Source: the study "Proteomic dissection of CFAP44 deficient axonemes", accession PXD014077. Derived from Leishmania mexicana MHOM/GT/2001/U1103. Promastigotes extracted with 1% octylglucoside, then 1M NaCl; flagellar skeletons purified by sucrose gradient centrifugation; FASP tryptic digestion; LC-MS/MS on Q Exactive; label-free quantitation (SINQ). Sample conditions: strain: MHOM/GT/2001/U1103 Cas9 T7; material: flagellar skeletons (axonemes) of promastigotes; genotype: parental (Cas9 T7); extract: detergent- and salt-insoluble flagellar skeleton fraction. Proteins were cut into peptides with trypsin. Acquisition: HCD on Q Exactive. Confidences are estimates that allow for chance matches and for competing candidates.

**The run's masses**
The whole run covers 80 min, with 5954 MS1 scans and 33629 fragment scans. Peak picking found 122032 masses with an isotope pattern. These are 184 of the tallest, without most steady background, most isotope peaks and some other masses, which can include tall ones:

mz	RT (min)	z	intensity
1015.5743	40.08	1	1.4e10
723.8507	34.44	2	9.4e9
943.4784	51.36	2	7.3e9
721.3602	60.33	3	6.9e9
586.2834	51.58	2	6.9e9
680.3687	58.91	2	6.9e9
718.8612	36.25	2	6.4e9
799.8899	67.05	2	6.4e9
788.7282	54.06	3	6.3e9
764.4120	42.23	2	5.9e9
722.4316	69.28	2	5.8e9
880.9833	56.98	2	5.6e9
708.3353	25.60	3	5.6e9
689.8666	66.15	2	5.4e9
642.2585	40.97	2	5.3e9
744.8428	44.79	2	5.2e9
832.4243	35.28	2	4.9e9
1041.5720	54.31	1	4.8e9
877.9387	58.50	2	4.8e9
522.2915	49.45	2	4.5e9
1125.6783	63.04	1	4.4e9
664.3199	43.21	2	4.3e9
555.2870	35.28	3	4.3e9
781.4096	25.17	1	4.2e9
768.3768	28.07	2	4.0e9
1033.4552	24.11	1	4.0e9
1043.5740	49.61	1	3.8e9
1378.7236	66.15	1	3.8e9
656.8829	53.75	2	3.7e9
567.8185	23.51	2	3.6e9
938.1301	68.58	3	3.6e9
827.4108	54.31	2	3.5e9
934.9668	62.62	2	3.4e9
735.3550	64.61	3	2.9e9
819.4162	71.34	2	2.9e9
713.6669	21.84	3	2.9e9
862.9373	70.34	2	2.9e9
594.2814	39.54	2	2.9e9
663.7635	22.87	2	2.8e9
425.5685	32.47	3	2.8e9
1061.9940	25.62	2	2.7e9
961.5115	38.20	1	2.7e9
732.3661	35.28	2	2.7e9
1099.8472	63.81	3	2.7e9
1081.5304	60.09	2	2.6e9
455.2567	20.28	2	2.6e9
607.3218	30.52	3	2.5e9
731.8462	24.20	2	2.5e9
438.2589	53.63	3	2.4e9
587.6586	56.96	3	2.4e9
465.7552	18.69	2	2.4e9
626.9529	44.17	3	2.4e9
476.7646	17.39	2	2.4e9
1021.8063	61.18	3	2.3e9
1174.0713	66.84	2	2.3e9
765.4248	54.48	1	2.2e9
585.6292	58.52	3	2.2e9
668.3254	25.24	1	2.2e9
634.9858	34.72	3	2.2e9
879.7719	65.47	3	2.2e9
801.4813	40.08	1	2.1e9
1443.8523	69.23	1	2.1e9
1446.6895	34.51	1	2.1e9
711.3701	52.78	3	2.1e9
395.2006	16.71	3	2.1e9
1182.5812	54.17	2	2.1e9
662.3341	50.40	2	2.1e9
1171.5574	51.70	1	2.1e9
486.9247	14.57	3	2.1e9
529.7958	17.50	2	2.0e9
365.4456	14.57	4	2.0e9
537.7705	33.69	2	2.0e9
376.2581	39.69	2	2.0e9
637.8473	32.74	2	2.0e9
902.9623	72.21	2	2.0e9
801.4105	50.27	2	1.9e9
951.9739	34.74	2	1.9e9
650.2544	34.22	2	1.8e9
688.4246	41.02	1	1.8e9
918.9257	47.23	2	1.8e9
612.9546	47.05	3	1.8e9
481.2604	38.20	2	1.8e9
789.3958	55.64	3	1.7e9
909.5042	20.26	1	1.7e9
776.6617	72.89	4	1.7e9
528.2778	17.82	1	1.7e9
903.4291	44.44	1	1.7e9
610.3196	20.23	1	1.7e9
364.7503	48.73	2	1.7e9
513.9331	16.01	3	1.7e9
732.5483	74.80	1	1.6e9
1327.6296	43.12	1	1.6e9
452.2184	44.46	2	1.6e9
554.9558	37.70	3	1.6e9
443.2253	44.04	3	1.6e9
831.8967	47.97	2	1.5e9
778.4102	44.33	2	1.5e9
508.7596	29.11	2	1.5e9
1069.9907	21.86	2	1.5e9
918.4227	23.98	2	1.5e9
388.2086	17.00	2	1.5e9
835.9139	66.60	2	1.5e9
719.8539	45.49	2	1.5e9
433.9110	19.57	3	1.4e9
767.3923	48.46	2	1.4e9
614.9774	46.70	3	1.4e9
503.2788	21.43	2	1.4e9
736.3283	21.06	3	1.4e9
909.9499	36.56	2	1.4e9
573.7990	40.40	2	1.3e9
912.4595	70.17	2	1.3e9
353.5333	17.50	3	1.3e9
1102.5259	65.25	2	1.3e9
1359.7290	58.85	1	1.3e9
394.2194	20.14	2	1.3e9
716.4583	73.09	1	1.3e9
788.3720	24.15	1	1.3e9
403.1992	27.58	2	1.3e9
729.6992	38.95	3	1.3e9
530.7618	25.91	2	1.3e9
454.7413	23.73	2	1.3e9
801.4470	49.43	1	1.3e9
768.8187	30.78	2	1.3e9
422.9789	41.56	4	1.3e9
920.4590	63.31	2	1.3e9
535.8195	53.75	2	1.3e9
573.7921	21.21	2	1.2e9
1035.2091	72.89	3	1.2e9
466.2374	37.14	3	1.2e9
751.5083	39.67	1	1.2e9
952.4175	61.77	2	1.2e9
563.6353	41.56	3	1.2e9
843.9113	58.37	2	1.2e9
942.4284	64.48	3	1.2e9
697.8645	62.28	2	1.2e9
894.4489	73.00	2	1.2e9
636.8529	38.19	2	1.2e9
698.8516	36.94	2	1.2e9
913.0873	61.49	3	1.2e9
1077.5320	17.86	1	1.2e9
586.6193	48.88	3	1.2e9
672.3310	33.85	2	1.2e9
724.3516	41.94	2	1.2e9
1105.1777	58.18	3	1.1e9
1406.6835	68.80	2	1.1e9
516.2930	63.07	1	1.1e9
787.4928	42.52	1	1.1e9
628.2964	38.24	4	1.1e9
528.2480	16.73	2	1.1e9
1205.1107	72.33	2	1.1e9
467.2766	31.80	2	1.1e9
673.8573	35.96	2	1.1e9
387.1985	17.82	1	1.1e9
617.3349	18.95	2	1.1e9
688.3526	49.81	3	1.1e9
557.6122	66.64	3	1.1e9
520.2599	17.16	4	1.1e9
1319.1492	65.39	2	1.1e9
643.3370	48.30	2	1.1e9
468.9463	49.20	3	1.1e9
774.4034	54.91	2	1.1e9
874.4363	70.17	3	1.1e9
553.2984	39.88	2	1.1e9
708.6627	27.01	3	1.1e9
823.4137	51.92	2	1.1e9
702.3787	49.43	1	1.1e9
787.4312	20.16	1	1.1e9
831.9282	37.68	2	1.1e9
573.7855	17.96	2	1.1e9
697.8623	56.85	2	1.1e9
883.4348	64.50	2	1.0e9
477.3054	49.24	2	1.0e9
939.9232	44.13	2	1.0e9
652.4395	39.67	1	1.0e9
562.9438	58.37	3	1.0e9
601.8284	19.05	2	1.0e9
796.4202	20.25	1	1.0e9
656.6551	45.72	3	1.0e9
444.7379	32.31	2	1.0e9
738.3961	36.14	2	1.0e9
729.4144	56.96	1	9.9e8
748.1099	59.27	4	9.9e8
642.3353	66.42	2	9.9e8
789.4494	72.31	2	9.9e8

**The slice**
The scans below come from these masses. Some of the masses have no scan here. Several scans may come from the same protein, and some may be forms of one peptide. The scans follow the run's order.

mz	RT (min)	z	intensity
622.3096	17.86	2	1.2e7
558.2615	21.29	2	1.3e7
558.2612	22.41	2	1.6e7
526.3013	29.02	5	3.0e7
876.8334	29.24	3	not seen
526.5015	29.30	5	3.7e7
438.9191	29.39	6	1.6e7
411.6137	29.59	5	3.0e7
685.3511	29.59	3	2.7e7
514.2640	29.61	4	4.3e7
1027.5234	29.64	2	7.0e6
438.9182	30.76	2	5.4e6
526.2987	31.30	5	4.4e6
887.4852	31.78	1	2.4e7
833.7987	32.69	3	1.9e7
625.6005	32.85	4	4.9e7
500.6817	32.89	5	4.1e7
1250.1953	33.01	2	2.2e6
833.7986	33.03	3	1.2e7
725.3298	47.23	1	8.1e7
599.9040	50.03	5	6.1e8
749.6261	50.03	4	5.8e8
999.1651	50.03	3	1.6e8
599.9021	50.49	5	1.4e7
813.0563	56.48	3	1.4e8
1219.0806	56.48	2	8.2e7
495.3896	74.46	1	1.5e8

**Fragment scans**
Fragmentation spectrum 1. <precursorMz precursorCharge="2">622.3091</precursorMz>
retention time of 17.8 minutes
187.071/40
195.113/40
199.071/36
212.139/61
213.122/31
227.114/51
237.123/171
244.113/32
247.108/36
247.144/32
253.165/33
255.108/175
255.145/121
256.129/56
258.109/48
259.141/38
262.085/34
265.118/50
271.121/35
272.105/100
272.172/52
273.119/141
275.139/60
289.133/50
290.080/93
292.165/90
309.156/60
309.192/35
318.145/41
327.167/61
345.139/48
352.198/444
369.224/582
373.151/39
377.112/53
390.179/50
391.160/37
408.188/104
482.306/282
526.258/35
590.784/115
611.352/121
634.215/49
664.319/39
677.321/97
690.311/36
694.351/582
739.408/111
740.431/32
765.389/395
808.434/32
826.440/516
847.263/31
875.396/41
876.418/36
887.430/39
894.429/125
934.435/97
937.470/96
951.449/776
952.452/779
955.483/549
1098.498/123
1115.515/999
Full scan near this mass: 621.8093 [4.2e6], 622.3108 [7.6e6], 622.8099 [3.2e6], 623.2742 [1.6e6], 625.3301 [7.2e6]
Candidate peptides:
  KC[Carbamidomethyl]ESQELPPR (99%)
Source protein: Flagellum targeting protein kharon1 (LMXM_36_5850, E9AU20)
What each peak is: 195.113 is internal-PP, 255.145 is y2-NH3, 258.109 is internal-QE, 262.085 is internal-C[Carbamidomethyl]E-CO, 271.121 is b2-H2O, 272.105 is b2-NH3, 272.172 is y2, 289.133 is b2, 290.080 is internal-C[Carbamidomethyl]E, 345.139 is internal-ESQ, 352.198 is y3-NH3, 369.224 is y3, 377.112 is internal-C[Carbamidomethyl]ES, 390.179 is a3, 482.306 is y4, 611.352 is y5, 739.408 is y6, 808.434 is y7-H2O, 826.440 is y7, 875.396 is b7, 937.470 is y8-H2O, 955.483 is y8, 1115.515 is y9

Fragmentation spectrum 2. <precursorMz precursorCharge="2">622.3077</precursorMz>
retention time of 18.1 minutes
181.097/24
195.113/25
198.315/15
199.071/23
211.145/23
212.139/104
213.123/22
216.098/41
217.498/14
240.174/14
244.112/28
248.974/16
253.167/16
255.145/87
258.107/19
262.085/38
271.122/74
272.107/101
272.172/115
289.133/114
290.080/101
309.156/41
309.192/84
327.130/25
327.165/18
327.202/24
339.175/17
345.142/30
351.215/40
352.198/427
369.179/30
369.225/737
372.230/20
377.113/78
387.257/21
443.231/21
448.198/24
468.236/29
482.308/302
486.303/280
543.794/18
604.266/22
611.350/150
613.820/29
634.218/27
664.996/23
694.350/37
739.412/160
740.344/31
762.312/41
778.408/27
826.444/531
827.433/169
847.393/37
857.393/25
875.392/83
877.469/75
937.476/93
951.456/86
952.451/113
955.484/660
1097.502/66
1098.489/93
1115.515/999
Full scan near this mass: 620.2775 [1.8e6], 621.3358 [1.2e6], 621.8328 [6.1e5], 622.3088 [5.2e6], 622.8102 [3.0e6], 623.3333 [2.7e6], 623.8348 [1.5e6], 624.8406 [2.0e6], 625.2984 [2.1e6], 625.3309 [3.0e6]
The same precursor as scan 1 and at about the same time. Recurring here: scan 1's y2, y3, y4, y5, y6, y7, y8 and y9.
Candidate peptides:
  KC[Carbamidomethyl]ESQELPPR (99%)
Source protein: Flagellum targeting protein kharon1 (LMXM_36_5850, E9AU20)
What each peak is: 195.113 is internal-PP, 211.145 is internal-LP, 216.098 is internal-SQ, 255.145 is y2-NH3, 258.107 is internal-QE, 262.085 is internal-C[Carbamidomethyl]E-CO, 271.122 is b2-H2O, 272.107 is b2-NH3, 272.172 is y2, 289.133 is b2, 290.080 is internal-C[Carbamidomethyl]E, 327.130 is internal-ESQ-H2O, 345.142 is internal-ESQ, 351.215 is y3-H2O, 352.198 is y3-NH3, 369.225 is y3, 377.113 is internal-C[Carbamidomethyl]ES, 482.308 is y4, 611.350 is y5, 739.412 is y6, 762.312 is b6, 826.444 is y7, 847.393 is a7, 875.392 is b7, 937.476 is y8-H2O, 955.484 is y8, 1097.502 is y9-H2O, 1098.489 is y9-NH3, 1115.515 is y9

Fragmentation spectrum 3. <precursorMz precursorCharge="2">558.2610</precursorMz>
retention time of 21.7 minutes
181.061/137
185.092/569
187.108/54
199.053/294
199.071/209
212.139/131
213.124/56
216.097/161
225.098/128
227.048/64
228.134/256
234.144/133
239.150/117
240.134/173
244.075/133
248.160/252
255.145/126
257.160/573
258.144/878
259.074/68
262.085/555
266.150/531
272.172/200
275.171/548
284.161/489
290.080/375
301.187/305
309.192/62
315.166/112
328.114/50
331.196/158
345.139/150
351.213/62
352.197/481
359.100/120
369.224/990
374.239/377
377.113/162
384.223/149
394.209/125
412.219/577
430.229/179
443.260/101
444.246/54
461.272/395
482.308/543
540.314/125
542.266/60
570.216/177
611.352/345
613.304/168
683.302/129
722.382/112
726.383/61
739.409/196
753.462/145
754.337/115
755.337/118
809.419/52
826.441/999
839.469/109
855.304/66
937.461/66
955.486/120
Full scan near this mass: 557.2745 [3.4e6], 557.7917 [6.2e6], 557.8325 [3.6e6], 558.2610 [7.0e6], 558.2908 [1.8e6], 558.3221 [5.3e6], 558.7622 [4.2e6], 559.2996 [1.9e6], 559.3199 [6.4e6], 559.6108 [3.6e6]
Compared with scan 2, the neutral mass is about 128.09 Da lighter. Recurring here: that scan's y2, y3, y4, y5, y6, y7 and y8.
Candidate peptides:
  C[Carbamidomethyl]ESQELPPR (99%)
Source protein: Flagellum targeting protein kharon1 (LMXM_36_5850, E9AU20)
What each peak is: 255.145 is y2-NH3, 262.085 is a2, 272.172 is y2, 290.080 is b2, 345.139 is internal-ESQ, 351.213 is y3-H2O, 352.197 is y3-NH3, 359.100 is b3-H2O, 369.224 is y3, 377.113 is b3, 482.308 is y4, 611.352 is y5, 722.382 is y6-NH3, 739.409 is y6, 809.419 is y7-NH3, 826.441 is y7, 955.486 is y8

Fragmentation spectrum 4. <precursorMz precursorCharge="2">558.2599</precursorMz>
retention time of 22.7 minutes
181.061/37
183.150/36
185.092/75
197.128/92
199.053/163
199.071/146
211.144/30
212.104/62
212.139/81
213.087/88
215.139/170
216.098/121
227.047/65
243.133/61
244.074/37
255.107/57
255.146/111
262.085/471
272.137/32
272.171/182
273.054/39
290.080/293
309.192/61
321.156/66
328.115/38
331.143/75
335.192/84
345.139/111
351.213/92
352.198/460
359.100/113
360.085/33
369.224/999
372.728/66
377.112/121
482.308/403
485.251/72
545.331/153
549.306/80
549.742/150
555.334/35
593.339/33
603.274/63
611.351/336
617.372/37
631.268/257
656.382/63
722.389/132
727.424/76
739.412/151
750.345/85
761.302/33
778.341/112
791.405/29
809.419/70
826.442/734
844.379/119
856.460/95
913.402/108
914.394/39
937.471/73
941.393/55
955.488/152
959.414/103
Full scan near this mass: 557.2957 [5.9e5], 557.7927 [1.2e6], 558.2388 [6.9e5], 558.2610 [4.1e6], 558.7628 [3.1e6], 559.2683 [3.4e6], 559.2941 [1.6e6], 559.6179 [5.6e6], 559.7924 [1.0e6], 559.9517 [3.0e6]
The same precursor as scan 3. The peaks in common include scan 3's b3, y2, y3, y4, y5, y6, y7 and y8.
Candidate peptides:
  C[Carbamidomethyl]ESQELPPR (99%)
Source protein: Flagellum targeting protein kharon1 (LMXM_36_5850, E9AU20)
What each peak is: 183.150 is internal-LP-CO, 211.144 is internal-LP, 215.139 is internal-EL-CO, 216.098 is internal-SQ, 243.133 is internal-EL, 255.146 is y2-NH3, 262.085 is a2, 272.171 is y2, 290.080 is b2, 345.139 is internal-ESQ, 351.213 is y3-H2O, 352.198 is y3-NH3, 359.100 is b3-H2O, 369.224 is y3, 377.112 is b3, 482.308 is y4, 549.742 is p-NH3^2+, 593.339 is y5-H2O, 611.351 is y5, 722.389 is y6-NH3, 739.412 is y6, 809.419 is y7-NH3, 826.442 is y7, 937.471 is y8-H2O, 955.488 is y8

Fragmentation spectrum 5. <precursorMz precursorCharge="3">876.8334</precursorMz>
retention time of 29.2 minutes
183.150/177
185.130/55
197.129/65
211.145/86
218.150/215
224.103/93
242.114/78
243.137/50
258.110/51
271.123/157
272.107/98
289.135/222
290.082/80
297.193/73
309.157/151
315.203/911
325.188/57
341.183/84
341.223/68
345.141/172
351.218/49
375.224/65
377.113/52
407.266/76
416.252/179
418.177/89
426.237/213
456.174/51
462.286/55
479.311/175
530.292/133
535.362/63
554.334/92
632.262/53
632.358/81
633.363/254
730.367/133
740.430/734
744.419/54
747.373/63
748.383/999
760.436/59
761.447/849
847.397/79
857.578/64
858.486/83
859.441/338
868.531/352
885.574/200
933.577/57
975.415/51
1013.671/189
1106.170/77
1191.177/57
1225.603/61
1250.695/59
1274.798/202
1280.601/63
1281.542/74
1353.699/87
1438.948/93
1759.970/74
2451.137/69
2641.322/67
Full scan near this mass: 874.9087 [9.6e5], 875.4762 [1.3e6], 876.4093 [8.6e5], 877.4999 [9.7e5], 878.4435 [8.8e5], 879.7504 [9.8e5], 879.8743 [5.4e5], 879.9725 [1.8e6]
Candidate peptides:
  KC[Carbamidomethyl]ESQELPPRKPPVIKPINTPAK isolated at M+1 (99%)
Source protein: Flagellum targeting protein kharon1 (LMXM_36_5850, E9AU20)
What each peak is: 218.150 is y2, 271.123 is b2-H2O, 272.107 is b2-NH3, 289.135 is b2, 297.193 is y3-H2O, 315.203 is y3, 325.188 is internal-PIN, 345.141 is internal-ESQ, 351.218 is internal-PPR, 377.113 is internal-C[Carbamidomethyl]ES, 407.266 is internal-PPVI, 416.252 is y4, 418.177 is b3, 426.237 is internal-PINT, 479.311 is internal-PPRK, 530.292 is y5, 535.362 is internal-PPVIK, 740.430 is y7, 868.531 is y8, 933.577 is y17^2+, 1225.603 is b10, 1274.798 is y12, 1353.699 is b11, 1759.970 is b15

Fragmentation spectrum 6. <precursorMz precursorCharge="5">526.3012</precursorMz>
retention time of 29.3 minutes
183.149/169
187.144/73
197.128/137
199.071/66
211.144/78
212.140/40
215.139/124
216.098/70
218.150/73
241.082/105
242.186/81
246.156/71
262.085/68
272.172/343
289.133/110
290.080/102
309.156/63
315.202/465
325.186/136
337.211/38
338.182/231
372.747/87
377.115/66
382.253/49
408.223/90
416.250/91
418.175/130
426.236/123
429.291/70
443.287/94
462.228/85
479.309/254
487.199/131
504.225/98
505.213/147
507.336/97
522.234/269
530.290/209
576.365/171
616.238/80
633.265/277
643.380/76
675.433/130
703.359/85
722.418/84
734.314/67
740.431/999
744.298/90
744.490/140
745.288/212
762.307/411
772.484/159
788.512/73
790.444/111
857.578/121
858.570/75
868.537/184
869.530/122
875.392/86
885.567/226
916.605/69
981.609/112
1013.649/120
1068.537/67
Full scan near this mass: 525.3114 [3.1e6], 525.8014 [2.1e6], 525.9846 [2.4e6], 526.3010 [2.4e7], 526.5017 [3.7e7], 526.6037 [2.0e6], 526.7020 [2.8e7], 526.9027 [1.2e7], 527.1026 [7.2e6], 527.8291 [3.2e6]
Against scan 2, the neutral mass is about 1383.87 Da heavier. The peaks in common include scan 2's b2, b6 and b7.
Candidate peptides:
  KC[Carbamidomethyl]ESQELPPRKPPVIKPINTPAK (99%)
Source protein: Flagellum targeting protein kharon1 (LMXM_36_5850, E9AU20)
What each peak is: 183.149 is internal-LP-CO, 197.128 is internal-PV, 211.144 is internal-LP, 216.098 is internal-SQ, 218.150 is y2, 242.186 is internal-IK, 262.085 is internal-C[Carbamidomethyl]E-CO, 289.133 is b2, 290.080 is internal-C[Carbamidomethyl]E, 315.202 is y3, 325.186 is internal-PIN, 377.115 is internal-C[Carbamidomethyl]ES, 382.253 is internal-PRK, 416.250 is y4, 418.175 is b3, 426.236 is internal-PINT, 479.309 is internal-PPRK, 487.199 is b4-H2O, 530.290 is y5, 576.365 is internal-PPRKP, 616.238 is b5-NH3, 633.265 is b5, 643.380 is y6, 675.433 is internal-PRKPPV, 722.418 is y7-H2O, 734.314 is a6, 740.431 is y7, 744.298 is b6-H2O, 745.288 is b6-NH3, 762.307 is b6, 875.392 is b7, 981.609 is y9

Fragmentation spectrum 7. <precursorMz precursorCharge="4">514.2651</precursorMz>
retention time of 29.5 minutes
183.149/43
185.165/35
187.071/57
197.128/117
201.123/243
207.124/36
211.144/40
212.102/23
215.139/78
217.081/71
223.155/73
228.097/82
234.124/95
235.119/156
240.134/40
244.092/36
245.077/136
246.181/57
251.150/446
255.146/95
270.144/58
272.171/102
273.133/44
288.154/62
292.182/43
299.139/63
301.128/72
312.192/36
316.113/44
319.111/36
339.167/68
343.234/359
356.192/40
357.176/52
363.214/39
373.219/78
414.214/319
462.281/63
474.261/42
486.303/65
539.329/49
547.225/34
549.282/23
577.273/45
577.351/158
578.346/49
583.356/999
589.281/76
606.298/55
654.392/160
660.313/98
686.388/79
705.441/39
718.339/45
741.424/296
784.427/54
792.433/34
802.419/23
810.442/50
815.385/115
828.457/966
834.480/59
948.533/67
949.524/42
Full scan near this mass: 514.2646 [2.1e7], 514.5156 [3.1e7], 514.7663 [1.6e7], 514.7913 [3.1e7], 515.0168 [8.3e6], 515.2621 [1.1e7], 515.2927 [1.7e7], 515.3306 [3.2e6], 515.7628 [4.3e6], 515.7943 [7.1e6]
Candidate peptides:
  LHYYTADELNEKPHPVK (99%)
Source protein: Flagellum targeting protein kharon1 (LMXM_36_5850, E9AU20)
What each peak is: 223.155 is a2, 246.181 is y2, 251.150 is b2, 316.113 is internal-ADE, 339.167 is internal-ELN-H2O, 343.234 is y3, 357.176 is internal-ELN, 363.214 is internal-KPH, 414.214 is b3, 462.281 is y4-H2O, 549.282 is a4, 577.273 is b4, 577.351 is y5, 660.313 is b5-H2O, 705.441 is y6, 834.480 is y7, 948.533 is y8

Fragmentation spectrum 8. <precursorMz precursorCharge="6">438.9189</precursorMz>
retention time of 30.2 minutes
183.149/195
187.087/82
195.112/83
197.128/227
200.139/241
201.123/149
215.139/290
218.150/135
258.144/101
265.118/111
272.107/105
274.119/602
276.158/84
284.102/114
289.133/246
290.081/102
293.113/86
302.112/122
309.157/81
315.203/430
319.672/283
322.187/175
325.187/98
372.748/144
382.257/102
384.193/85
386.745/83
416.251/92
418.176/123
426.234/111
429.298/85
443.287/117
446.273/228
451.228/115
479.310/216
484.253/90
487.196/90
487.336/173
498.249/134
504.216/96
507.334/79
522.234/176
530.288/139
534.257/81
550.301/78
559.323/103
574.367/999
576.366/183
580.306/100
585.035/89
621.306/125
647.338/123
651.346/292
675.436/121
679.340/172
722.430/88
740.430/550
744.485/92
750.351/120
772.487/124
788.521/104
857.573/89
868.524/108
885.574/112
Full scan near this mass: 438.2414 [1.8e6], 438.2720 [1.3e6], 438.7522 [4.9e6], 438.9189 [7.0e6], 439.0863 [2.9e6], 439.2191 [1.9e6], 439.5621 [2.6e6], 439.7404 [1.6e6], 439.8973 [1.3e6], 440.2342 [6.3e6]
Candidate peptides:
  KC[Carbamidomethyl]ESQELPPRKPPVIKPINTPAK isolated at M+1 (98%)
Source protein: Flagellum targeting protein kharon1 (LMXM_36_5850, E9AU20)
What each peak is: 200.139 is y2-H2O, 201.123 is y2-NH3, 218.150 is y2, 272.107 is b2-NH3, 289.133 is b2, 315.203 is y3, 325.187 is internal-PIN, 382.257 is internal-PRK, 416.251 is y4, 418.176 is b3, 426.234 is internal-PINT, 479.310 is internal-PPRK, 484.253 is b12^3+, 487.196 is b4-H2O, 530.288 is y5, 576.366 is internal-PPRKP, 585.035 is y16^3+, 740.430 is y7, 868.524 is y8

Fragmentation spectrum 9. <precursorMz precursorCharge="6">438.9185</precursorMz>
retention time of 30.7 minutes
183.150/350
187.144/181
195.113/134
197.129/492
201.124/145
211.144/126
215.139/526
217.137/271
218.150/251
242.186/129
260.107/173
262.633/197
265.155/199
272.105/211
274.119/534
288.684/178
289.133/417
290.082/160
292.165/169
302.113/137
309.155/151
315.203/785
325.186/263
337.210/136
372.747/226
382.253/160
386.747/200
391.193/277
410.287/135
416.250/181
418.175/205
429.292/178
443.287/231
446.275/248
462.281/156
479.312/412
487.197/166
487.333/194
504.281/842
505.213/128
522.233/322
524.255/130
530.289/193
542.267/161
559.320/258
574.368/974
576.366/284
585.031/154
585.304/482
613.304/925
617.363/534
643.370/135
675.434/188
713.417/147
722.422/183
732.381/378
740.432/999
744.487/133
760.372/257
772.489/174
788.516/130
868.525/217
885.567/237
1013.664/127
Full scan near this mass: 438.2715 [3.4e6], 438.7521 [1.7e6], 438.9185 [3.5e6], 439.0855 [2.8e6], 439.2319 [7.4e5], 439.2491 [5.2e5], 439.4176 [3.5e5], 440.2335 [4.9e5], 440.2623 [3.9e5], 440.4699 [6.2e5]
Candidate peptides:
  KC[Carbamidomethyl]ESQELPPRKPPVIKPINTPAK isolated at M+1 (99%)
Source protein: Flagellum targeting protein kharon1 (LMXM_36_5850, E9AU20)
What each peak is: 201.124 is y2-NH3, 218.150 is y2, 272.105 is b2-NH3, 289.133 is b2, 315.203 is y3, 325.186 is internal-PIN, 416.250 is y4, 418.175 is b3, 479.312 is internal-PPRK, 487.197 is b4-H2O, 505.213 is b4, 530.289 is y5, 576.366 is internal-PPRKP, 585.031 is y16^3+, 613.304 is b10^2+, 675.434 is internal-PRKPPV, 722.422 is y7-H2O, 740.432 is y7, 868.525 is y8

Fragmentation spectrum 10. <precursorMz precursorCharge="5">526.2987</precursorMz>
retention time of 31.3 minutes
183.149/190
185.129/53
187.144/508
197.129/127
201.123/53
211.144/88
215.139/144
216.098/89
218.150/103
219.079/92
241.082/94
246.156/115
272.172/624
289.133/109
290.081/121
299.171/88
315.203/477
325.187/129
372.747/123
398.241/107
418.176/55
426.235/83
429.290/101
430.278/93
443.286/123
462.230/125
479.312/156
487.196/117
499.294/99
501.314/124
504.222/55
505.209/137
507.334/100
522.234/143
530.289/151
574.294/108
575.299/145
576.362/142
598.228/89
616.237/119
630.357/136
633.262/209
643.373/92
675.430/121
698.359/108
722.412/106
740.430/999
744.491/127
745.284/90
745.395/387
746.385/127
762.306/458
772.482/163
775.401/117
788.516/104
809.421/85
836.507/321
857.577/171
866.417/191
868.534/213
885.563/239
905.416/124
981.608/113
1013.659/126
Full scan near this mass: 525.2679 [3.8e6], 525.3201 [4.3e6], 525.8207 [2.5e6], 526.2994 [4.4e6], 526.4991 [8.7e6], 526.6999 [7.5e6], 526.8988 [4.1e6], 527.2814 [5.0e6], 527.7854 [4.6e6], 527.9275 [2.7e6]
Same precursor as scan 6, but 2 min later. Shared peaks include scan 6's b5, b6, y2, y3, y5, y6, y7 and y9.
Candidate peptides:
  KC[Carbamidomethyl]ESQELPPRKPPVIKPINTPAK (99%)
Source protein: Flagellum targeting protein kharon1 (LMXM_36_5850, E9AU20)
What each peak is: 201.123 is y2-NH3, 218.150 is y2, 289.133 is b2, 315.203 is y3, 325.187 is internal-PIN, 398.241 is y4-H2O, 418.176 is b3, 426.235 is internal-PINT, 479.312 is internal-PPRK, 487.196 is b4-H2O, 505.209 is b4, 530.289 is y5, 576.362 is internal-PPRKP, 616.237 is b5-NH3, 633.262 is b5, 643.373 is y6, 675.430 is internal-PRKPPV, 722.412 is y7-H2O, 740.430 is y7, 745.284 is b6-NH3, 762.306 is b6, 868.534 is y8, 981.608 is y9

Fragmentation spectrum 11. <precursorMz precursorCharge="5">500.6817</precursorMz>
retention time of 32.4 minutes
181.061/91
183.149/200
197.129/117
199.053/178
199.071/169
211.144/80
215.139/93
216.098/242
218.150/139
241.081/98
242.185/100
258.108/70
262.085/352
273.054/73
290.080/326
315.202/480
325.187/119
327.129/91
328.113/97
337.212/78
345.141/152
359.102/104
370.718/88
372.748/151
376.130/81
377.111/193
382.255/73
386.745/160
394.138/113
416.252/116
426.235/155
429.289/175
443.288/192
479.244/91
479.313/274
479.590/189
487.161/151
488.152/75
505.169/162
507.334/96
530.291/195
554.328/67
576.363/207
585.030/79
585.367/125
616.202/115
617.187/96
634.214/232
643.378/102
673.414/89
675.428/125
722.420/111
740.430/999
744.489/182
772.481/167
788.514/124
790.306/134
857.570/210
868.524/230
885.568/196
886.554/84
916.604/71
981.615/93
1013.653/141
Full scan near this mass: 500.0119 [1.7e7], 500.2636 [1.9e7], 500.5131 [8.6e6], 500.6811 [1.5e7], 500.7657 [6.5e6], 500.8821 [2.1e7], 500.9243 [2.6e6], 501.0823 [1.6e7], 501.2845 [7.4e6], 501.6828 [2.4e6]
Compared with scan 10, this peptide measures about 128.09 Da lighter. Shared peaks include scan 10's y2, y3, y5, y6, y7, y8 and y9. Moved by the same mass: that scan's b5 to 505.169 (b4 here), b6 to 634.214 (b5 here).
Candidate peptides:
  C[Carbamidomethyl]ESQELPPRKPPVIKPINTPAK (99%)
Source protein: Flagellum targeting protein kharon1 (LMXM_36_5850, E9AU20)
What each peak is: 183.149 is internal-LP-CO, 197.129 is internal-PV, 211.144 is internal-LP, 216.098 is internal-SQ, 218.150 is y2, 242.185 is internal-IK, 258.108 is internal-QE, 262.085 is a2, 290.080 is b2, 315.202 is y3, 325.187 is internal-PIN, 327.129 is internal-ESQ-H2O, 345.141 is internal-ESQ, 359.102 is b3-H2O, 370.718 is y7^2+, 377.111 is b3, 382.255 is internal-PRK, 416.252 is y4, 426.235 is internal-PINT, 487.161 is b4-H2O, 505.169 is b4, 530.291 is y5, 576.363 is internal-PPRKP, 585.030 is y16^3+, 585.367 is y16^3+ 13C, 616.202 is b5-H2O, 617.187 is b5-NH3, 634.214 is b5, 643.378 is y6, 673.414 is internal-PPRKPP, 675.428 is internal-PRKPPV, 722.420 is y7-H2O, 740.430 is y7, 868.524 is y8, 981.615 is y9

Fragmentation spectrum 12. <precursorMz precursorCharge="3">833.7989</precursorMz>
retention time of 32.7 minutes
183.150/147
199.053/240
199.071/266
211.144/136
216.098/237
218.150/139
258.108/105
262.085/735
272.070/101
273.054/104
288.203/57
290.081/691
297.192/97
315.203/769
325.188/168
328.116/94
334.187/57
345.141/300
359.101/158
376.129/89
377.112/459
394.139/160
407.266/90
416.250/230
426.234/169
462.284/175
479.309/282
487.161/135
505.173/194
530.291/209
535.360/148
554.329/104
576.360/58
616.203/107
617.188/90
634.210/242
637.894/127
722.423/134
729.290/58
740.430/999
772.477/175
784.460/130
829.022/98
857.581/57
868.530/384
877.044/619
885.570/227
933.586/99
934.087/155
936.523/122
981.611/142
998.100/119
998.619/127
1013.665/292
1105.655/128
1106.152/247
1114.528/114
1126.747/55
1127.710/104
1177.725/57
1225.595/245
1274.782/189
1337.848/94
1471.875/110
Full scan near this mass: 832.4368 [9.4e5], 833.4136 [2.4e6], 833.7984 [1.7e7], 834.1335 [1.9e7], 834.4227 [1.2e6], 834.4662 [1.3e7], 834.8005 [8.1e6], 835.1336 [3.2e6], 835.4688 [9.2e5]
The same neutral mass as scan 11, in a different charge state and at about the same time. Shared peaks include scan 11's b5, y2, y3, y4, y5, y7, y8 and y9.
Candidate peptides:
  C[Carbamidomethyl]ESQELPPRKPPVIKPINTPAK (99%)
Source protein: Flagellum targeting protein kharon1 (LMXM_36_5850, E9AU20)
What each peak is: 183.150 is internal-LP-CO, 211.144 is internal-LP, 216.098 is internal-SQ, 218.150 is y2, 258.108 is internal-QE, 262.085 is a2, 272.070 is b2-H2O, 290.081 is b2, 297.192 is y3-H2O, 315.203 is y3, 325.188 is internal-PIN, 345.141 is internal-ESQ, 359.101 is b3-H2O, 377.112 is b3, 407.266 is internal-PPVI, 416.250 is y4, 426.234 is internal-PINT, 479.309 is internal-PPRK, 487.161 is b4-H2O, 505.173 is b4, 530.291 is y5, 535.360 is internal-PPVIK, 576.360 is internal-PPRKP, 616.203 is b5-H2O, 617.188 is b5-NH3, 634.210 is b5, 637.894 is y12^2+, 722.423 is y7-H2O, 729.290 is b6-H2O, 740.430 is y7, 868.530 is y8, 877.044 is y16^2+, 933.586 is y17^2+, 934.087 is y17^2+ 13C, 981.611 is y9, 998.100 is y18^2+, 1105.655 is y20^2+, 1106.152 is y20^2+ 13C, 1177.725 is y11, 1225.595 is b10, 1274.782 is y12

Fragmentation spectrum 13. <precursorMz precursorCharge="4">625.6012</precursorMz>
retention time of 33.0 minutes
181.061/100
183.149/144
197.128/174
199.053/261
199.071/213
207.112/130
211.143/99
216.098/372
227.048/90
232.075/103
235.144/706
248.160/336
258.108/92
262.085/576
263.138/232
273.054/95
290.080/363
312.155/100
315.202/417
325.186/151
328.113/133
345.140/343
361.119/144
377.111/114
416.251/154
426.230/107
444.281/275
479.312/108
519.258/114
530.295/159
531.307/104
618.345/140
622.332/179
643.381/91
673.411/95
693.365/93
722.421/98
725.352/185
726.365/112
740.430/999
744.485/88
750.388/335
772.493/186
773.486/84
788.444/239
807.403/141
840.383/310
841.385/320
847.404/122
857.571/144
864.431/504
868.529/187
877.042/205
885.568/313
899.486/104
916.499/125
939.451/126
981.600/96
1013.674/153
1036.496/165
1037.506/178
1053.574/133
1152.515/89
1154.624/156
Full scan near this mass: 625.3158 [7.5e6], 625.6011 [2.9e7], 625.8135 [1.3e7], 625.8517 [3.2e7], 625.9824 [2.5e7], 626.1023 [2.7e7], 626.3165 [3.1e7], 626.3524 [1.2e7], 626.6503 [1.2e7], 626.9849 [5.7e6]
The same neutral mass as scan 12, in a different charge state and at about the same time. The peaks in common include that scan's b3, y3, y4, y5, y7, y8, y9 and y16^2+.
Candidate peptides:
  C[Carbamidomethyl]ESQELPPRKPPVIKPINTPAK (90%)
Source protein: Flagellum targeting protein kharon1 (LMXM_36_5850, E9AU20)
What each peak is: 262.085 is a2, 290.080 is b2, 315.202 is y3, 325.186 is internal-PIN, 345.140 is internal-ESQ, 377.111 is b3, 416.251 is y4, 479.312 is internal-PPRK, 530.295 is y5, 643.381 is y6, 673.411 is internal-PPRKPP, 722.421 is y7-H2O, 740.430 is y7, 868.529 is y8, 877.042 is y16^2+, 981.600 is y9

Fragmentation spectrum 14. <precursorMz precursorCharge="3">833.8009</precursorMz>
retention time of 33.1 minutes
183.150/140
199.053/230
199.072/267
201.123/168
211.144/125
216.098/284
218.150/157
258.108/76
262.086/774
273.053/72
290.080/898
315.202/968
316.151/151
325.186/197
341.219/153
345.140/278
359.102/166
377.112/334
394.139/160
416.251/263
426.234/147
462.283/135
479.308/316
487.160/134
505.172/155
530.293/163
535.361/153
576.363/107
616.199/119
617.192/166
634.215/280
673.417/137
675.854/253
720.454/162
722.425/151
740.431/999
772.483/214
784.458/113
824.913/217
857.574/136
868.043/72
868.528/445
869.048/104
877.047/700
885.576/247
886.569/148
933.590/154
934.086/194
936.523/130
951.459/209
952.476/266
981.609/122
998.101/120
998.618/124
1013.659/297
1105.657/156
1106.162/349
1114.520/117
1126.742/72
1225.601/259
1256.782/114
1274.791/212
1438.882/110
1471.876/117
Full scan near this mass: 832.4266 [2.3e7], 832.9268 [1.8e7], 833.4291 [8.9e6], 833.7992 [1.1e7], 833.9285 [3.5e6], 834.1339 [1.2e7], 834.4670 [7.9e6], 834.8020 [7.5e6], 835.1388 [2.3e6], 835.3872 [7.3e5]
Same neutral mass as scan 13, at another charge and at about the same time. Shared peaks include scan 13's b3, y3, y4, y5, y7, y8, y9 and y16^2+.
Candidate peptides:
  C[Carbamidomethyl]ESQELPPRKPPVIKPINTPAK (99%)
Source protein: Flagellum targeting protein kharon1 (LMXM_36_5850, E9AU20)
What each peak is: 183.150 is internal-LP-CO, 201.123 is y2-NH3, 211.144 is internal-LP, 216.098 is internal-SQ, 218.150 is y2, 258.108 is internal-QE, 262.086 is a2, 290.080 is b2, 315.202 is y3, 325.186 is internal-PIN, 345.140 is internal-ESQ, 359.102 is b3-H2O, 377.112 is b3, 416.251 is y4, 426.234 is internal-PINT, 479.308 is internal-PPRK, 487.160 is b4-H2O, 505.172 is b4, 530.293 is y5, 535.361 is internal-PPVIK, 576.363 is internal-PPRKP, 616.199 is b5-H2O, 617.192 is b5-NH3, 634.215 is b5, 673.417 is internal-PPRKPP, 722.425 is y7-H2O, 740.431 is y7, 868.043 is y16-H2O^2+, 868.528 is y8, 877.047 is y16^2+, 933.590 is y17^2+, 934.086 is y17^2+ 13C, 981.609 is y9, 998.101 is y18^2+, 1105.657 is y20^2+, 1106.162 is y20^2+ 13C, 1225.601 is b10, 1256.782 is y12-H2O, 1274.791 is y12

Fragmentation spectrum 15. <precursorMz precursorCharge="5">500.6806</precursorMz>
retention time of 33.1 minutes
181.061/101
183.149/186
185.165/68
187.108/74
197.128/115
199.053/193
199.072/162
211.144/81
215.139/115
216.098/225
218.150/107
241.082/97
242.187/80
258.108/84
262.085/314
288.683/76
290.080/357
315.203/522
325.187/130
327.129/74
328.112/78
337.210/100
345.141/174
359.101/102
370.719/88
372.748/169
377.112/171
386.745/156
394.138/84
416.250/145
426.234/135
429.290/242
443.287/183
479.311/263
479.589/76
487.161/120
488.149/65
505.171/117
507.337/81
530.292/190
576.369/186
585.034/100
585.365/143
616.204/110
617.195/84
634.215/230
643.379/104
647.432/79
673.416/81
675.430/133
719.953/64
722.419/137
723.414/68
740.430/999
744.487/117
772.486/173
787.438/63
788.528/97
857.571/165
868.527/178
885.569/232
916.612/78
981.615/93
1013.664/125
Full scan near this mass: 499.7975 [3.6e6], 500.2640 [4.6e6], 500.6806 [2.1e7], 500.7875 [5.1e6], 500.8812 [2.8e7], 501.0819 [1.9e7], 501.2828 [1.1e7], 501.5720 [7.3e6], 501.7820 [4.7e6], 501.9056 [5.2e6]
Same precursor as scan 11. Shared peaks include that scan's y4, y5, y6, y7, y7^2+, y8, y9 and y16^3+.
Candidate peptides:
  C[Carbamidomethyl]ESQELPPRKPPVIKPINTPAK (99%)
Source protein: Flagellum targeting protein kharon1 (LMXM_36_5850, E9AU20)
What each peak is: 183.149 is internal-LP-CO, 197.128 is internal-PV, 211.144 is internal-LP, 216.098 is internal-SQ, 218.150 is y2, 242.187 is internal-IK, 258.108 is internal-QE, 262.085 is a2, 290.080 is b2, 315.203 is y3, 325.187 is internal-PIN, 327.129 is internal-ESQ-H2O, 345.141 is internal-ESQ, 359.101 is b3-H2O, 370.719 is y7^2+, 377.112 is b3, 416.250 is y4, 426.234 is internal-PINT, 479.311 is internal-PPRK, 487.161 is b4-H2O, 488.149 is b4-NH3, 505.171 is b4, 530.292 is y5, 585.034 is y16^3+, 585.365 is y16^3+ 13C, 616.204 is b5-H2O, 634.215 is b5, 643.379 is y6, 673.416 is internal-PPRKPP, 675.430 is internal-PRKPPV, 722.419 is y7-H2O, 740.430 is y7, 868.527 is y8, 981.615 is y9

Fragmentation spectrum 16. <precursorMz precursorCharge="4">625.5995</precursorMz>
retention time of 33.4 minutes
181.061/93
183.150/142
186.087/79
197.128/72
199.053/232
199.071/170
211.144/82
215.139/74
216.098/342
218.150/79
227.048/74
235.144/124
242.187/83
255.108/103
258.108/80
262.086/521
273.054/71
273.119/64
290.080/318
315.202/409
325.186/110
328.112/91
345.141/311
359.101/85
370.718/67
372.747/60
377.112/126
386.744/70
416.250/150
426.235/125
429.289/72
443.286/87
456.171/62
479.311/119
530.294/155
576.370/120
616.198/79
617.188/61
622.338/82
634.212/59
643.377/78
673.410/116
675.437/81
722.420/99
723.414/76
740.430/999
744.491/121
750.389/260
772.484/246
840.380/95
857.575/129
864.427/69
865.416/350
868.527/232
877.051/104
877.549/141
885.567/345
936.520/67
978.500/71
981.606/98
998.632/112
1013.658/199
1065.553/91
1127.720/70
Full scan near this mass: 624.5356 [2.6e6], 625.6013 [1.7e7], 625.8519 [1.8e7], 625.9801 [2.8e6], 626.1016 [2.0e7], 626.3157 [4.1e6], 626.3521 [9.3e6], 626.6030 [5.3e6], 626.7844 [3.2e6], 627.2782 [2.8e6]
Same neutral mass as scan 15, at another charge and at about the same time. The peaks in common include scan 15's y3, y4, y5, y6, y7, y7^2+, y8 and y9.
Candidate peptides:
  C[Carbamidomethyl]ESQELPPRKPPVIKPINTPAK (99%)
Source protein: Flagellum targeting protein kharon1 (LMXM_36_5850, E9AU20)
What each peak is: 218.150 is y2, 262.086 is a2, 290.080 is b2, 315.202 is y3, 325.186 is internal-PIN, 345.141 is internal-ESQ, 359.101 is b3-H2O, 370.718 is y7^2+, 377.112 is b3, 416.250 is y4, 426.235 is internal-PINT, 479.311 is internal-PPRK, 530.294 is y5, 616.198 is b5-H2O, 617.188 is b5-NH3, 634.212 is b5, 643.377 is y6, 673.410 is internal-PPRKPP, 722.420 is y7-H2O, 740.430 is y7, 868.527 is y8, 877.051 is y16^2+, 877.549 is y16^2+ 13C, 981.606 is y9

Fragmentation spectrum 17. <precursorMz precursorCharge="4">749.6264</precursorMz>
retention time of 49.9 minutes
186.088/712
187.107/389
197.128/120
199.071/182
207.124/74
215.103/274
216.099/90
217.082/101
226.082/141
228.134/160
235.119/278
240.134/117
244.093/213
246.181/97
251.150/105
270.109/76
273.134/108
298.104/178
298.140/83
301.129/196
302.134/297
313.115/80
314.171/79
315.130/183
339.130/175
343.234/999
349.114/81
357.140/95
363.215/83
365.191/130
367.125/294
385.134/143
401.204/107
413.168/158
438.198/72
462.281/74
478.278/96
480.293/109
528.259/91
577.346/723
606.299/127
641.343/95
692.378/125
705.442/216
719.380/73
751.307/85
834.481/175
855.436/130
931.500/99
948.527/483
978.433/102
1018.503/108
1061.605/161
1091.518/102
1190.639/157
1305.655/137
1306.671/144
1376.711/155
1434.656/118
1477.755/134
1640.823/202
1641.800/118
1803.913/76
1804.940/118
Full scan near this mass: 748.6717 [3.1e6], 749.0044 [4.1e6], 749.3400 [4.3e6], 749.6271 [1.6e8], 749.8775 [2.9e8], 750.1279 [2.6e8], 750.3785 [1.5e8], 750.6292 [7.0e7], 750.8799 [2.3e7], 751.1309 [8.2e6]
Compared with scan 7, this peptide measures about 941.45 Da heavier. Shared peaks include scan 7's y2, y3, y5, y6, y7 and y8.
Candidate peptides:
  ANESVDVLNLHYYTADELNEKPHPVK (99%)
Source protein: Flagellum targeting protein kharon1 (LMXM_36_5850, E9AU20)
What each peak is: 186.088 is b2, 187.107 is internal-SV, 197.128 is internal-PV, 199.071 is internal-ES-H2O, 207.124 is internal-PH-CO, 215.103 is internal-VD, 216.099 is internal-NE-CO, 217.082 is internal-ES, 226.082 is internal-NE-H2O, 228.134 is internal-LN, 235.119 is internal-PH, 244.093 is internal-NE, 246.181 is y2, 251.150 is internal-LH, 273.134 is internal-HY-CO, 298.104 is b3-NH3, 301.129 is internal-HY, 302.134 is internal-SVD, 314.171 is internal-VDV, 315.130 is b3, 343.234 is y3, 363.215 is internal-KPH, 365.191 is internal-NLH, 385.134 is b4-NH3, 401.204 is internal-SVDV, 462.281 is y4-H2O, 478.278 is internal-LNLH, 480.293 is y4, 528.259 is internal-NLHY, 577.346 is y5, 705.442 is y6, 834.481 is y7, 931.500 is y8-NH3, 948.527 is y8, 1018.503 is y17-H2O^2+, 1061.605 is y9, 1190.639 is y10, 1376.711 is y12, 1477.755 is y13, 1640.823 is y14, 1803.913 is y15

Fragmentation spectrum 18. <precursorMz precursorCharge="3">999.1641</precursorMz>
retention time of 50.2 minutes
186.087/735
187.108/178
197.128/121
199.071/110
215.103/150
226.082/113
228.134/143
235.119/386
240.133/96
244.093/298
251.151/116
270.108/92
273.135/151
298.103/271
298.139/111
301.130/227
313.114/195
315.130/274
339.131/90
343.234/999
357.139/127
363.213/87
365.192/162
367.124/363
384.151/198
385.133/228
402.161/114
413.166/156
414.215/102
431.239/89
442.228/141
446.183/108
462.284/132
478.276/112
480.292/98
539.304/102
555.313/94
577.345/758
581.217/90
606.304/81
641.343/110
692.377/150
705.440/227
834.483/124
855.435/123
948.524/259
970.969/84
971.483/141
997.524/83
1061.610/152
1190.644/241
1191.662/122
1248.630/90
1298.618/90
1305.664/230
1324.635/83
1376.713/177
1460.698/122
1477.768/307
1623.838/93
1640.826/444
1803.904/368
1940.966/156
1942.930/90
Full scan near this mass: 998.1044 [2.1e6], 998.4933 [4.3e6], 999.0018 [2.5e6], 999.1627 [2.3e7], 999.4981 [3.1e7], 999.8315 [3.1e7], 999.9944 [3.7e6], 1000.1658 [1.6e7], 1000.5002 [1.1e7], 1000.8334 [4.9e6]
Same neutral mass as scan 17, at another charge and at about the same time. Shared peaks include scan 17's y7, y8, y9, y10, y12, y13, y14 and y15.
Candidate peptides:
  ANESVDVLNLHYYTADELNEKPHPVK (99%)
Source protein: Flagellum targeting protein kharon1 (LMXM_36_5850, E9AU20)
What each peak is: 186.087 is b2, 187.108 is internal-SV, 197.128 is internal-PV, 215.103 is internal-VD, 226.082 is internal-NE-H2O, 228.134 is internal-LN, 235.119 is internal-PH, 244.093 is internal-NE, 251.151 is internal-LH, 273.135 is internal-HY-CO, 298.103 is b3-NH3, 301.130 is internal-HY, 315.130 is b3, 343.234 is y3, 363.213 is internal-KPH, 365.192 is internal-NLH, 384.151 is b4-H2O, 385.133 is b4-NH3, 402.161 is b4, 414.215 is internal-LHY, 431.239 is internal-PHPV, 442.228 is internal-DVLN, 462.284 is y4-H2O, 478.276 is internal-LNLH, 480.292 is y4, 577.345 is y5, 705.440 is y6, 834.483 is y7, 948.524 is y8, 970.969 is y16^2+, 1061.610 is y9, 1190.644 is y10, 1376.713 is y12, 1477.768 is y13, 1640.826 is y14, 1803.904 is y15, 1940.966 is y16

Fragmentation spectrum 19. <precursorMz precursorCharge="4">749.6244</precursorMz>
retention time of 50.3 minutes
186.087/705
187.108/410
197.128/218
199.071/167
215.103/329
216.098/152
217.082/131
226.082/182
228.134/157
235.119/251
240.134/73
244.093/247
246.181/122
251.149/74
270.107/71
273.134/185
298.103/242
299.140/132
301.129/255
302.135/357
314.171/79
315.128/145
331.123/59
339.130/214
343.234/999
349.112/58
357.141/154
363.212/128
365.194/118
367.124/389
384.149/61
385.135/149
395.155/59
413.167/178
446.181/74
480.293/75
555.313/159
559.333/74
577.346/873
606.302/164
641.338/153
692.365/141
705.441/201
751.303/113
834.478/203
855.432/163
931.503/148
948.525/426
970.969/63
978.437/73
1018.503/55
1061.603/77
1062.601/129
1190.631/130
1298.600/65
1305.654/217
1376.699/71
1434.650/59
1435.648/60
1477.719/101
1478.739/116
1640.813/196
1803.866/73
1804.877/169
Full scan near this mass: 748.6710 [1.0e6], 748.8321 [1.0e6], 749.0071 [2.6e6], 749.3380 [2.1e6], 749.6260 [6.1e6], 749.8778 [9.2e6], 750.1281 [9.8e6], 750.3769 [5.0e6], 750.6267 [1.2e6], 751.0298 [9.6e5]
The same neutral mass as scan 18, at another charge and at about the same time. The peaks in common include scan 18's y7, y8, y9, y10, y12, y14, y15 and y16^2+.
Candidate peptides:
  ANESVDVLNLHYYTADELNEKPHPVK (99%)
Source protein: Flagellum targeting protein kharon1 (LMXM_36_5850, E9AU20)
What each peak is: 186.087 is b2, 187.108 is internal-SV, 197.128 is internal-PV, 199.071 is internal-ES-H2O, 215.103 is internal-VD, 216.098 is internal-NE-CO, 217.082 is internal-ES, 226.082 is internal-NE-H2O, 228.134 is internal-LN, 235.119 is internal-PH, 244.093 is internal-NE, 246.181 is y2, 251.149 is internal-LH, 273.134 is internal-HY-CO, 298.103 is b3-NH3, 301.129 is internal-HY, 302.135 is internal-SVD, 314.171 is internal-VDV, 315.128 is b3, 331.123 is internal-NES, 343.234 is y3, 363.212 is internal-KPH, 365.194 is internal-NLH, 384.149 is b4-H2O, 385.135 is b4-NH3, 480.293 is y4, 577.346 is y5, 705.441 is y6, 834.478 is y7, 931.503 is y8-NH3, 948.525 is y8, 970.969 is y16^2+, 1018.503 is y17-H2O^2+, 1061.603 is y9, 1190.631 is y10, 1305.654 is y11, 1376.699 is y12, 1640.813 is y14, 1803.866 is y15

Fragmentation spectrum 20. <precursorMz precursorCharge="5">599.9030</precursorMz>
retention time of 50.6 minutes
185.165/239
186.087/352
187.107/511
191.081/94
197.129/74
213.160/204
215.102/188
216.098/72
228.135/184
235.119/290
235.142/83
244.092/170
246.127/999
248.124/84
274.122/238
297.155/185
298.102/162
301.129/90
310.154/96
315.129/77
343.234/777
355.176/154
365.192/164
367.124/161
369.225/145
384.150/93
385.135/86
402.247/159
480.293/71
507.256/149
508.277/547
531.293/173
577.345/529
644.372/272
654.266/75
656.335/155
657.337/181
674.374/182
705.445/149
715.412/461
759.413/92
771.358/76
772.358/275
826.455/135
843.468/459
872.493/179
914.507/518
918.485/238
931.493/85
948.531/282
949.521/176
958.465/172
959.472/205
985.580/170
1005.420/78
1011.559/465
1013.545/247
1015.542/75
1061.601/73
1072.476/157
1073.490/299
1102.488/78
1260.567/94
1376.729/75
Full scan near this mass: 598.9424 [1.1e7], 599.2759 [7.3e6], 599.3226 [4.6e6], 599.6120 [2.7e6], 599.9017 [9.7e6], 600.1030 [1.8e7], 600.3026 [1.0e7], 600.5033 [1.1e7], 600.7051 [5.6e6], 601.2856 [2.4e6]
Same neutral mass as scan 17, at another charge. Recurring here: that scan's b3, y3, y4, y5, y6, y8, y9 and y12.
Candidate peptides:
  ANESVDVLNLHYYTADELNEKPHPVK (90%)
Source protein: Flagellum targeting protein kharon1 (LMXM_36_5850, E9AU20)
What each peak is: 186.087 is b2, 298.102 is b3-NH3, 315.129 is b3, 343.234 is y3, 365.192 is internal-NLH, 384.150 is b4-H2O, 385.135 is b4-NH3, 480.293 is y4, 577.345 is y5, 705.445 is y6, 931.493 is y8-NH3, 948.531 is y8, 1061.601 is y9, 1376.729 is y12

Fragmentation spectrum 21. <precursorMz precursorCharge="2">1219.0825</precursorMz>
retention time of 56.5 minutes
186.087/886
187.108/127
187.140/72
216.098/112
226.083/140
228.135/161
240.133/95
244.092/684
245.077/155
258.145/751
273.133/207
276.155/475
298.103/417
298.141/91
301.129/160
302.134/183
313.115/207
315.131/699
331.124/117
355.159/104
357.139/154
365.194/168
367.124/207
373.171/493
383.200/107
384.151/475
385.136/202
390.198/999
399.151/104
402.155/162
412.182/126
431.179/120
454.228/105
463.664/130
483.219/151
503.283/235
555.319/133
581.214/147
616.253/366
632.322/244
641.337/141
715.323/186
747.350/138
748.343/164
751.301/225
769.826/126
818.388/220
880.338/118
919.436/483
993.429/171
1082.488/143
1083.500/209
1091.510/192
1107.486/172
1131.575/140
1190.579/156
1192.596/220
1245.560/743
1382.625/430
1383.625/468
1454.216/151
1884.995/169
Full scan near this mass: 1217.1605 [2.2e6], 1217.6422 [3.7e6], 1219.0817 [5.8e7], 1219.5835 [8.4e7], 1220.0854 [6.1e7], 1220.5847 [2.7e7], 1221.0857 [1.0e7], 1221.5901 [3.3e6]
Relative to scan 19, the neutral mass is about 558.32 Da lighter. The peaks in common include that scan's b2 and b3. Moved by the same mass: scan 19's y7 to 276.155 (y2 here), y8 to 390.198 (y3 here), y9 to 503.283 (y4 here), y10 to 632.322 (y5 here), y11 to 747.350 (y6 here).
Candidate peptides:
  ANESVDVLNLHYYTADELNEK (99%)
Source protein: Flagellum targeting protein kharon1 (LMXM_36_5850, E9AU20)
What each peak is: 186.087 is b2, 187.108 is internal-SV, 216.098 is internal-NE-CO, 226.083 is internal-NE-H2O, 228.135 is internal-LN, 244.092 is internal-NE, 245.077 is internal-DE, 258.145 is y2-H2O, 273.133 is internal-HY-CO, 276.155 is y2, 298.103 is b3-NH3, 301.129 is internal-HY, 302.134 is internal-SVD, 313.115 is internal-NES-H2O, 315.131 is b3, 331.124 is internal-NES, 365.194 is internal-NLH, 373.171 is y3-NH3, 384.151 is b4-H2O, 385.136 is b4-NH3, 390.198 is y3, 402.155 is b4, 431.179 is internal-ESVD, 483.219 is b5-H2O, 503.283 is y4, 616.253 is b6, 632.322 is y5, 715.323 is b7, 747.350 is y6, 818.388 is y7, 919.436 is y8, 1082.488 is y9, 1192.596 is b11, 1245.560 is y10, 1382.625 is y11, 1383.625 is y11 13C

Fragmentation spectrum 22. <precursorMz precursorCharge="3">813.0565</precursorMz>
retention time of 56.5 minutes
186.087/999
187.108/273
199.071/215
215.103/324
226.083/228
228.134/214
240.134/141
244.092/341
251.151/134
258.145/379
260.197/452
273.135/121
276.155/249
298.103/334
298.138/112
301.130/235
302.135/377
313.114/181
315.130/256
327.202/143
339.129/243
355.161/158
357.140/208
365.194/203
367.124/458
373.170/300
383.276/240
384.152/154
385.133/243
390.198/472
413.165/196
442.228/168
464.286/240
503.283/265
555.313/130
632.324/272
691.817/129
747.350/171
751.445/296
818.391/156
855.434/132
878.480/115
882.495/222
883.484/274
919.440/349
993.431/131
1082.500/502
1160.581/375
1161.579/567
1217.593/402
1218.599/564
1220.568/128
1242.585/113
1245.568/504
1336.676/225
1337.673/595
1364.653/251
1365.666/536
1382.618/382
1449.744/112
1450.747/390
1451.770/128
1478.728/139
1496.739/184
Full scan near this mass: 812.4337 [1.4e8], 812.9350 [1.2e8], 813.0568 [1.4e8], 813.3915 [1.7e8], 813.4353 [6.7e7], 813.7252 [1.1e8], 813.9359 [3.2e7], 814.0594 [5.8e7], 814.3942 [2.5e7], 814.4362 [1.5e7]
Same neutral mass as scan 21, in a different charge state and at about the same time. Recurring here: scan 21's y4, y5, y6, y7, y8, y9, y10 and y11.
Candidate peptides:
  ANESVDVLNLHYYTADELNEK (99%)
Source protein: Flagellum targeting protein kharon1 (LMXM_36_5850, E9AU20)
What each peak is: 186.087 is b2, 258.145 is y2-H2O, 276.155 is y2, 298.103 is b3-NH3, 302.135 is internal-SVD, 315.130 is b3, 327.202 is internal-VLN, 365.194 is internal-NLH, 373.170 is y3-NH3, 384.152 is b4-H2O, 385.133 is b4-NH3, 390.198 is y3, 442.228 is internal-DVLN, 503.283 is y4, 632.324 is y5, 691.817 is y11^2+, 747.350 is y6, 818.391 is y7, 919.440 is y8, 1082.500 is y9, 1245.568 is y10, 1382.618 is y11

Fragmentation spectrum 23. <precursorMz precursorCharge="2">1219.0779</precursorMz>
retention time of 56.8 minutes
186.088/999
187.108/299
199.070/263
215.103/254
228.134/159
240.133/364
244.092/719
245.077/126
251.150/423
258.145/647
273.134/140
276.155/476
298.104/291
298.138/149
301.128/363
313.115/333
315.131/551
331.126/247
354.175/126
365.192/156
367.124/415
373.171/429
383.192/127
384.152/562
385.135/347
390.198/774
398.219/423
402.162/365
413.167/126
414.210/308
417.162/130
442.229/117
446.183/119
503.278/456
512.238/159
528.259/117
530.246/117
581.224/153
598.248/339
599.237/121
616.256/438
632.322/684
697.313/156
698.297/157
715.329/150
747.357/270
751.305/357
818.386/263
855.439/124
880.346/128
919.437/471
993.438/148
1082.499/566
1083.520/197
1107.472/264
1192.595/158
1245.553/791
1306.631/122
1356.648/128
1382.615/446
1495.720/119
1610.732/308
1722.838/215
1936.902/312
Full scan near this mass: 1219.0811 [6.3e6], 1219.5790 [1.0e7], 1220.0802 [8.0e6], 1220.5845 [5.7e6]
The same neutral mass as scan 22, in a different charge state and at about the same time. Shared peaks include scan 22's y4, y5, y6, y7, y8, y9, y10 and y11.
Candidate peptides:
  ANESVDVLNLHYYTADELNEK (99%)
Source protein: Flagellum targeting protein kharon1 (LMXM_36_5850, E9AU20)
What each peak is: 186.088 is b2, 187.108 is internal-SV, 215.103 is internal-VD, 228.134 is internal-LN, 244.092 is internal-NE, 245.077 is internal-DE, 251.150 is internal-LH, 258.145 is y2-H2O, 273.134 is internal-HY-CO, 276.155 is y2, 298.104 is b3-NH3, 301.128 is internal-HY, 313.115 is internal-NES-H2O, 315.131 is b3, 331.126 is internal-NES, 365.192 is internal-NLH, 373.171 is y3-NH3, 384.152 is b4-H2O, 385.135 is b4-NH3, 390.198 is y3, 402.162 is b4, 414.210 is internal-LHY, 417.162 is internal-TADE, 442.229 is internal-DVLN, 503.278 is y4, 528.259 is internal-NLHY, 598.248 is b6-H2O, 599.237 is b6-NH3, 616.256 is b6, 632.322 is y5, 697.313 is b7-H2O, 698.297 is b7-NH3, 715.329 is b7, 747.357 is y6, 818.386 is y7, 919.437 is y8, 1082.499 is y9, 1192.595 is b11, 1245.553 is y10, 1382.615 is y11, 1495.720 is y12, 1722.838 is y14, 1936.902 is y16

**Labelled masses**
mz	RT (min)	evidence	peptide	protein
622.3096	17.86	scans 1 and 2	KC[Carbamidomethyl]ESQELPPR	Flagellum targeting protein kharon1 (E9AU20)
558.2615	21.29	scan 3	C[Carbamidomethyl]ESQELPPR	Flagellum targeting protein kharon1 (E9AU20)
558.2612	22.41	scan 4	C[Carbamidomethyl]ESQELPPR	Flagellum targeting protein kharon1 (E9AU20)
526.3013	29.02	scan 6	KC[Carbamidomethyl]ESQELPPRKPPVIKPINTPAK	Flagellum targeting protein kharon1 (E9AU20)
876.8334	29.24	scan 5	KC[Carbamidomethyl]ESQELPPRKPPVIKPINTPAK isolated at M+1	Flagellum targeting protein kharon1 (E9AU20)
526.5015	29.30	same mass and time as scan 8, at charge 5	KC[Carbamidomethyl]ESQELPPRKPPVIKPINTPAK isolated at M+1	Flagellum targeting protein kharon1 (E9AU20)
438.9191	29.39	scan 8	KC[Carbamidomethyl]ESQELPPRKPPVIKPINTPAK isolated at M+1	Flagellum targeting protein kharon1 (E9AU20)
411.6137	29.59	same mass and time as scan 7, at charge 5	LHYYTADELNEKPHPVK	Flagellum targeting protein kharon1 (E9AU20)
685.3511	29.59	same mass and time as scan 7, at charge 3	LHYYTADELNEKPHPVK	Flagellum targeting protein kharon1 (E9AU20)
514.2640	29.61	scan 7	LHYYTADELNEKPHPVK	Flagellum targeting protein kharon1 (E9AU20)
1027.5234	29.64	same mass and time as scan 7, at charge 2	LHYYTADELNEKPHPVK	Flagellum targeting protein kharon1 (E9AU20)
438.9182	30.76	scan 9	KC[Carbamidomethyl]ESQELPPRKPPVIKPINTPAK isolated at M+1	Flagellum targeting protein kharon1 (E9AU20)
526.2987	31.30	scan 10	KC[Carbamidomethyl]ESQELPPRKPPVIKPINTPAK	Flagellum targeting protein kharon1 (E9AU20)
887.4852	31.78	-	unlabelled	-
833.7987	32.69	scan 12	C[Carbamidomethyl]ESQELPPRKPPVIKPINTPAK	Flagellum targeting protein kharon1 (E9AU20)
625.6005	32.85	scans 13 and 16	C[Carbamidomethyl]ESQELPPRKPPVIKPINTPAK	Flagellum targeting protein kharon1 (E9AU20)
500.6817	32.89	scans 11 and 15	C[Carbamidomethyl]ESQELPPRKPPVIKPINTPAK	Flagellum targeting protein kharon1 (E9AU20)
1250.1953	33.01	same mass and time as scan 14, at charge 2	C[Carbamidomethyl]ESQELPPRKPPVIKPINTPAK	Flagellum targeting protein kharon1 (E9AU20)
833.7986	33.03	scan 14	C[Carbamidomethyl]ESQELPPRKPPVIKPINTPAK	Flagellum targeting protein kharon1 (E9AU20)
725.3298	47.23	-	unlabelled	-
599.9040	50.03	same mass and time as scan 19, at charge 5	ANESVDVLNLHYYTADELNEKPHPVK	Flagellum targeting protein kharon1 (E9AU20)
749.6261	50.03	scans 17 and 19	ANESVDVLNLHYYTADELNEKPHPVK	Flagellum targeting protein kharon1 (E9AU20)
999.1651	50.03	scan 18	ANESVDVLNLHYYTADELNEKPHPVK	Flagellum targeting protein kharon1 (E9AU20)
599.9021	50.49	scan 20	ANESVDVLNLHYYTADELNEKPHPVK	Flagellum targeting protein kharon1 (E9AU20)
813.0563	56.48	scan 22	ANESVDVLNLHYYTADELNEK	Flagellum targeting protein kharon1 (E9AU20)
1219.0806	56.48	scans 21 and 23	ANESVDVLNLHYYTADELNEK	Flagellum targeting protein kharon1 (E9AU20)
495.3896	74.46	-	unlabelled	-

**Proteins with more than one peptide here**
- Scans 1, 2, 3, 4, 5, 6, 7, 8, 9, 10, 11, 12, 13, 14, 15, 16, 17, 18, 19, 20, 21, 22 and 23: 7 peptides of Flagellum targeting protein kharon1 (LMXM_36_5850, E9AU20). These scans cover residues 260-285 and 291-313 of its 520 residues.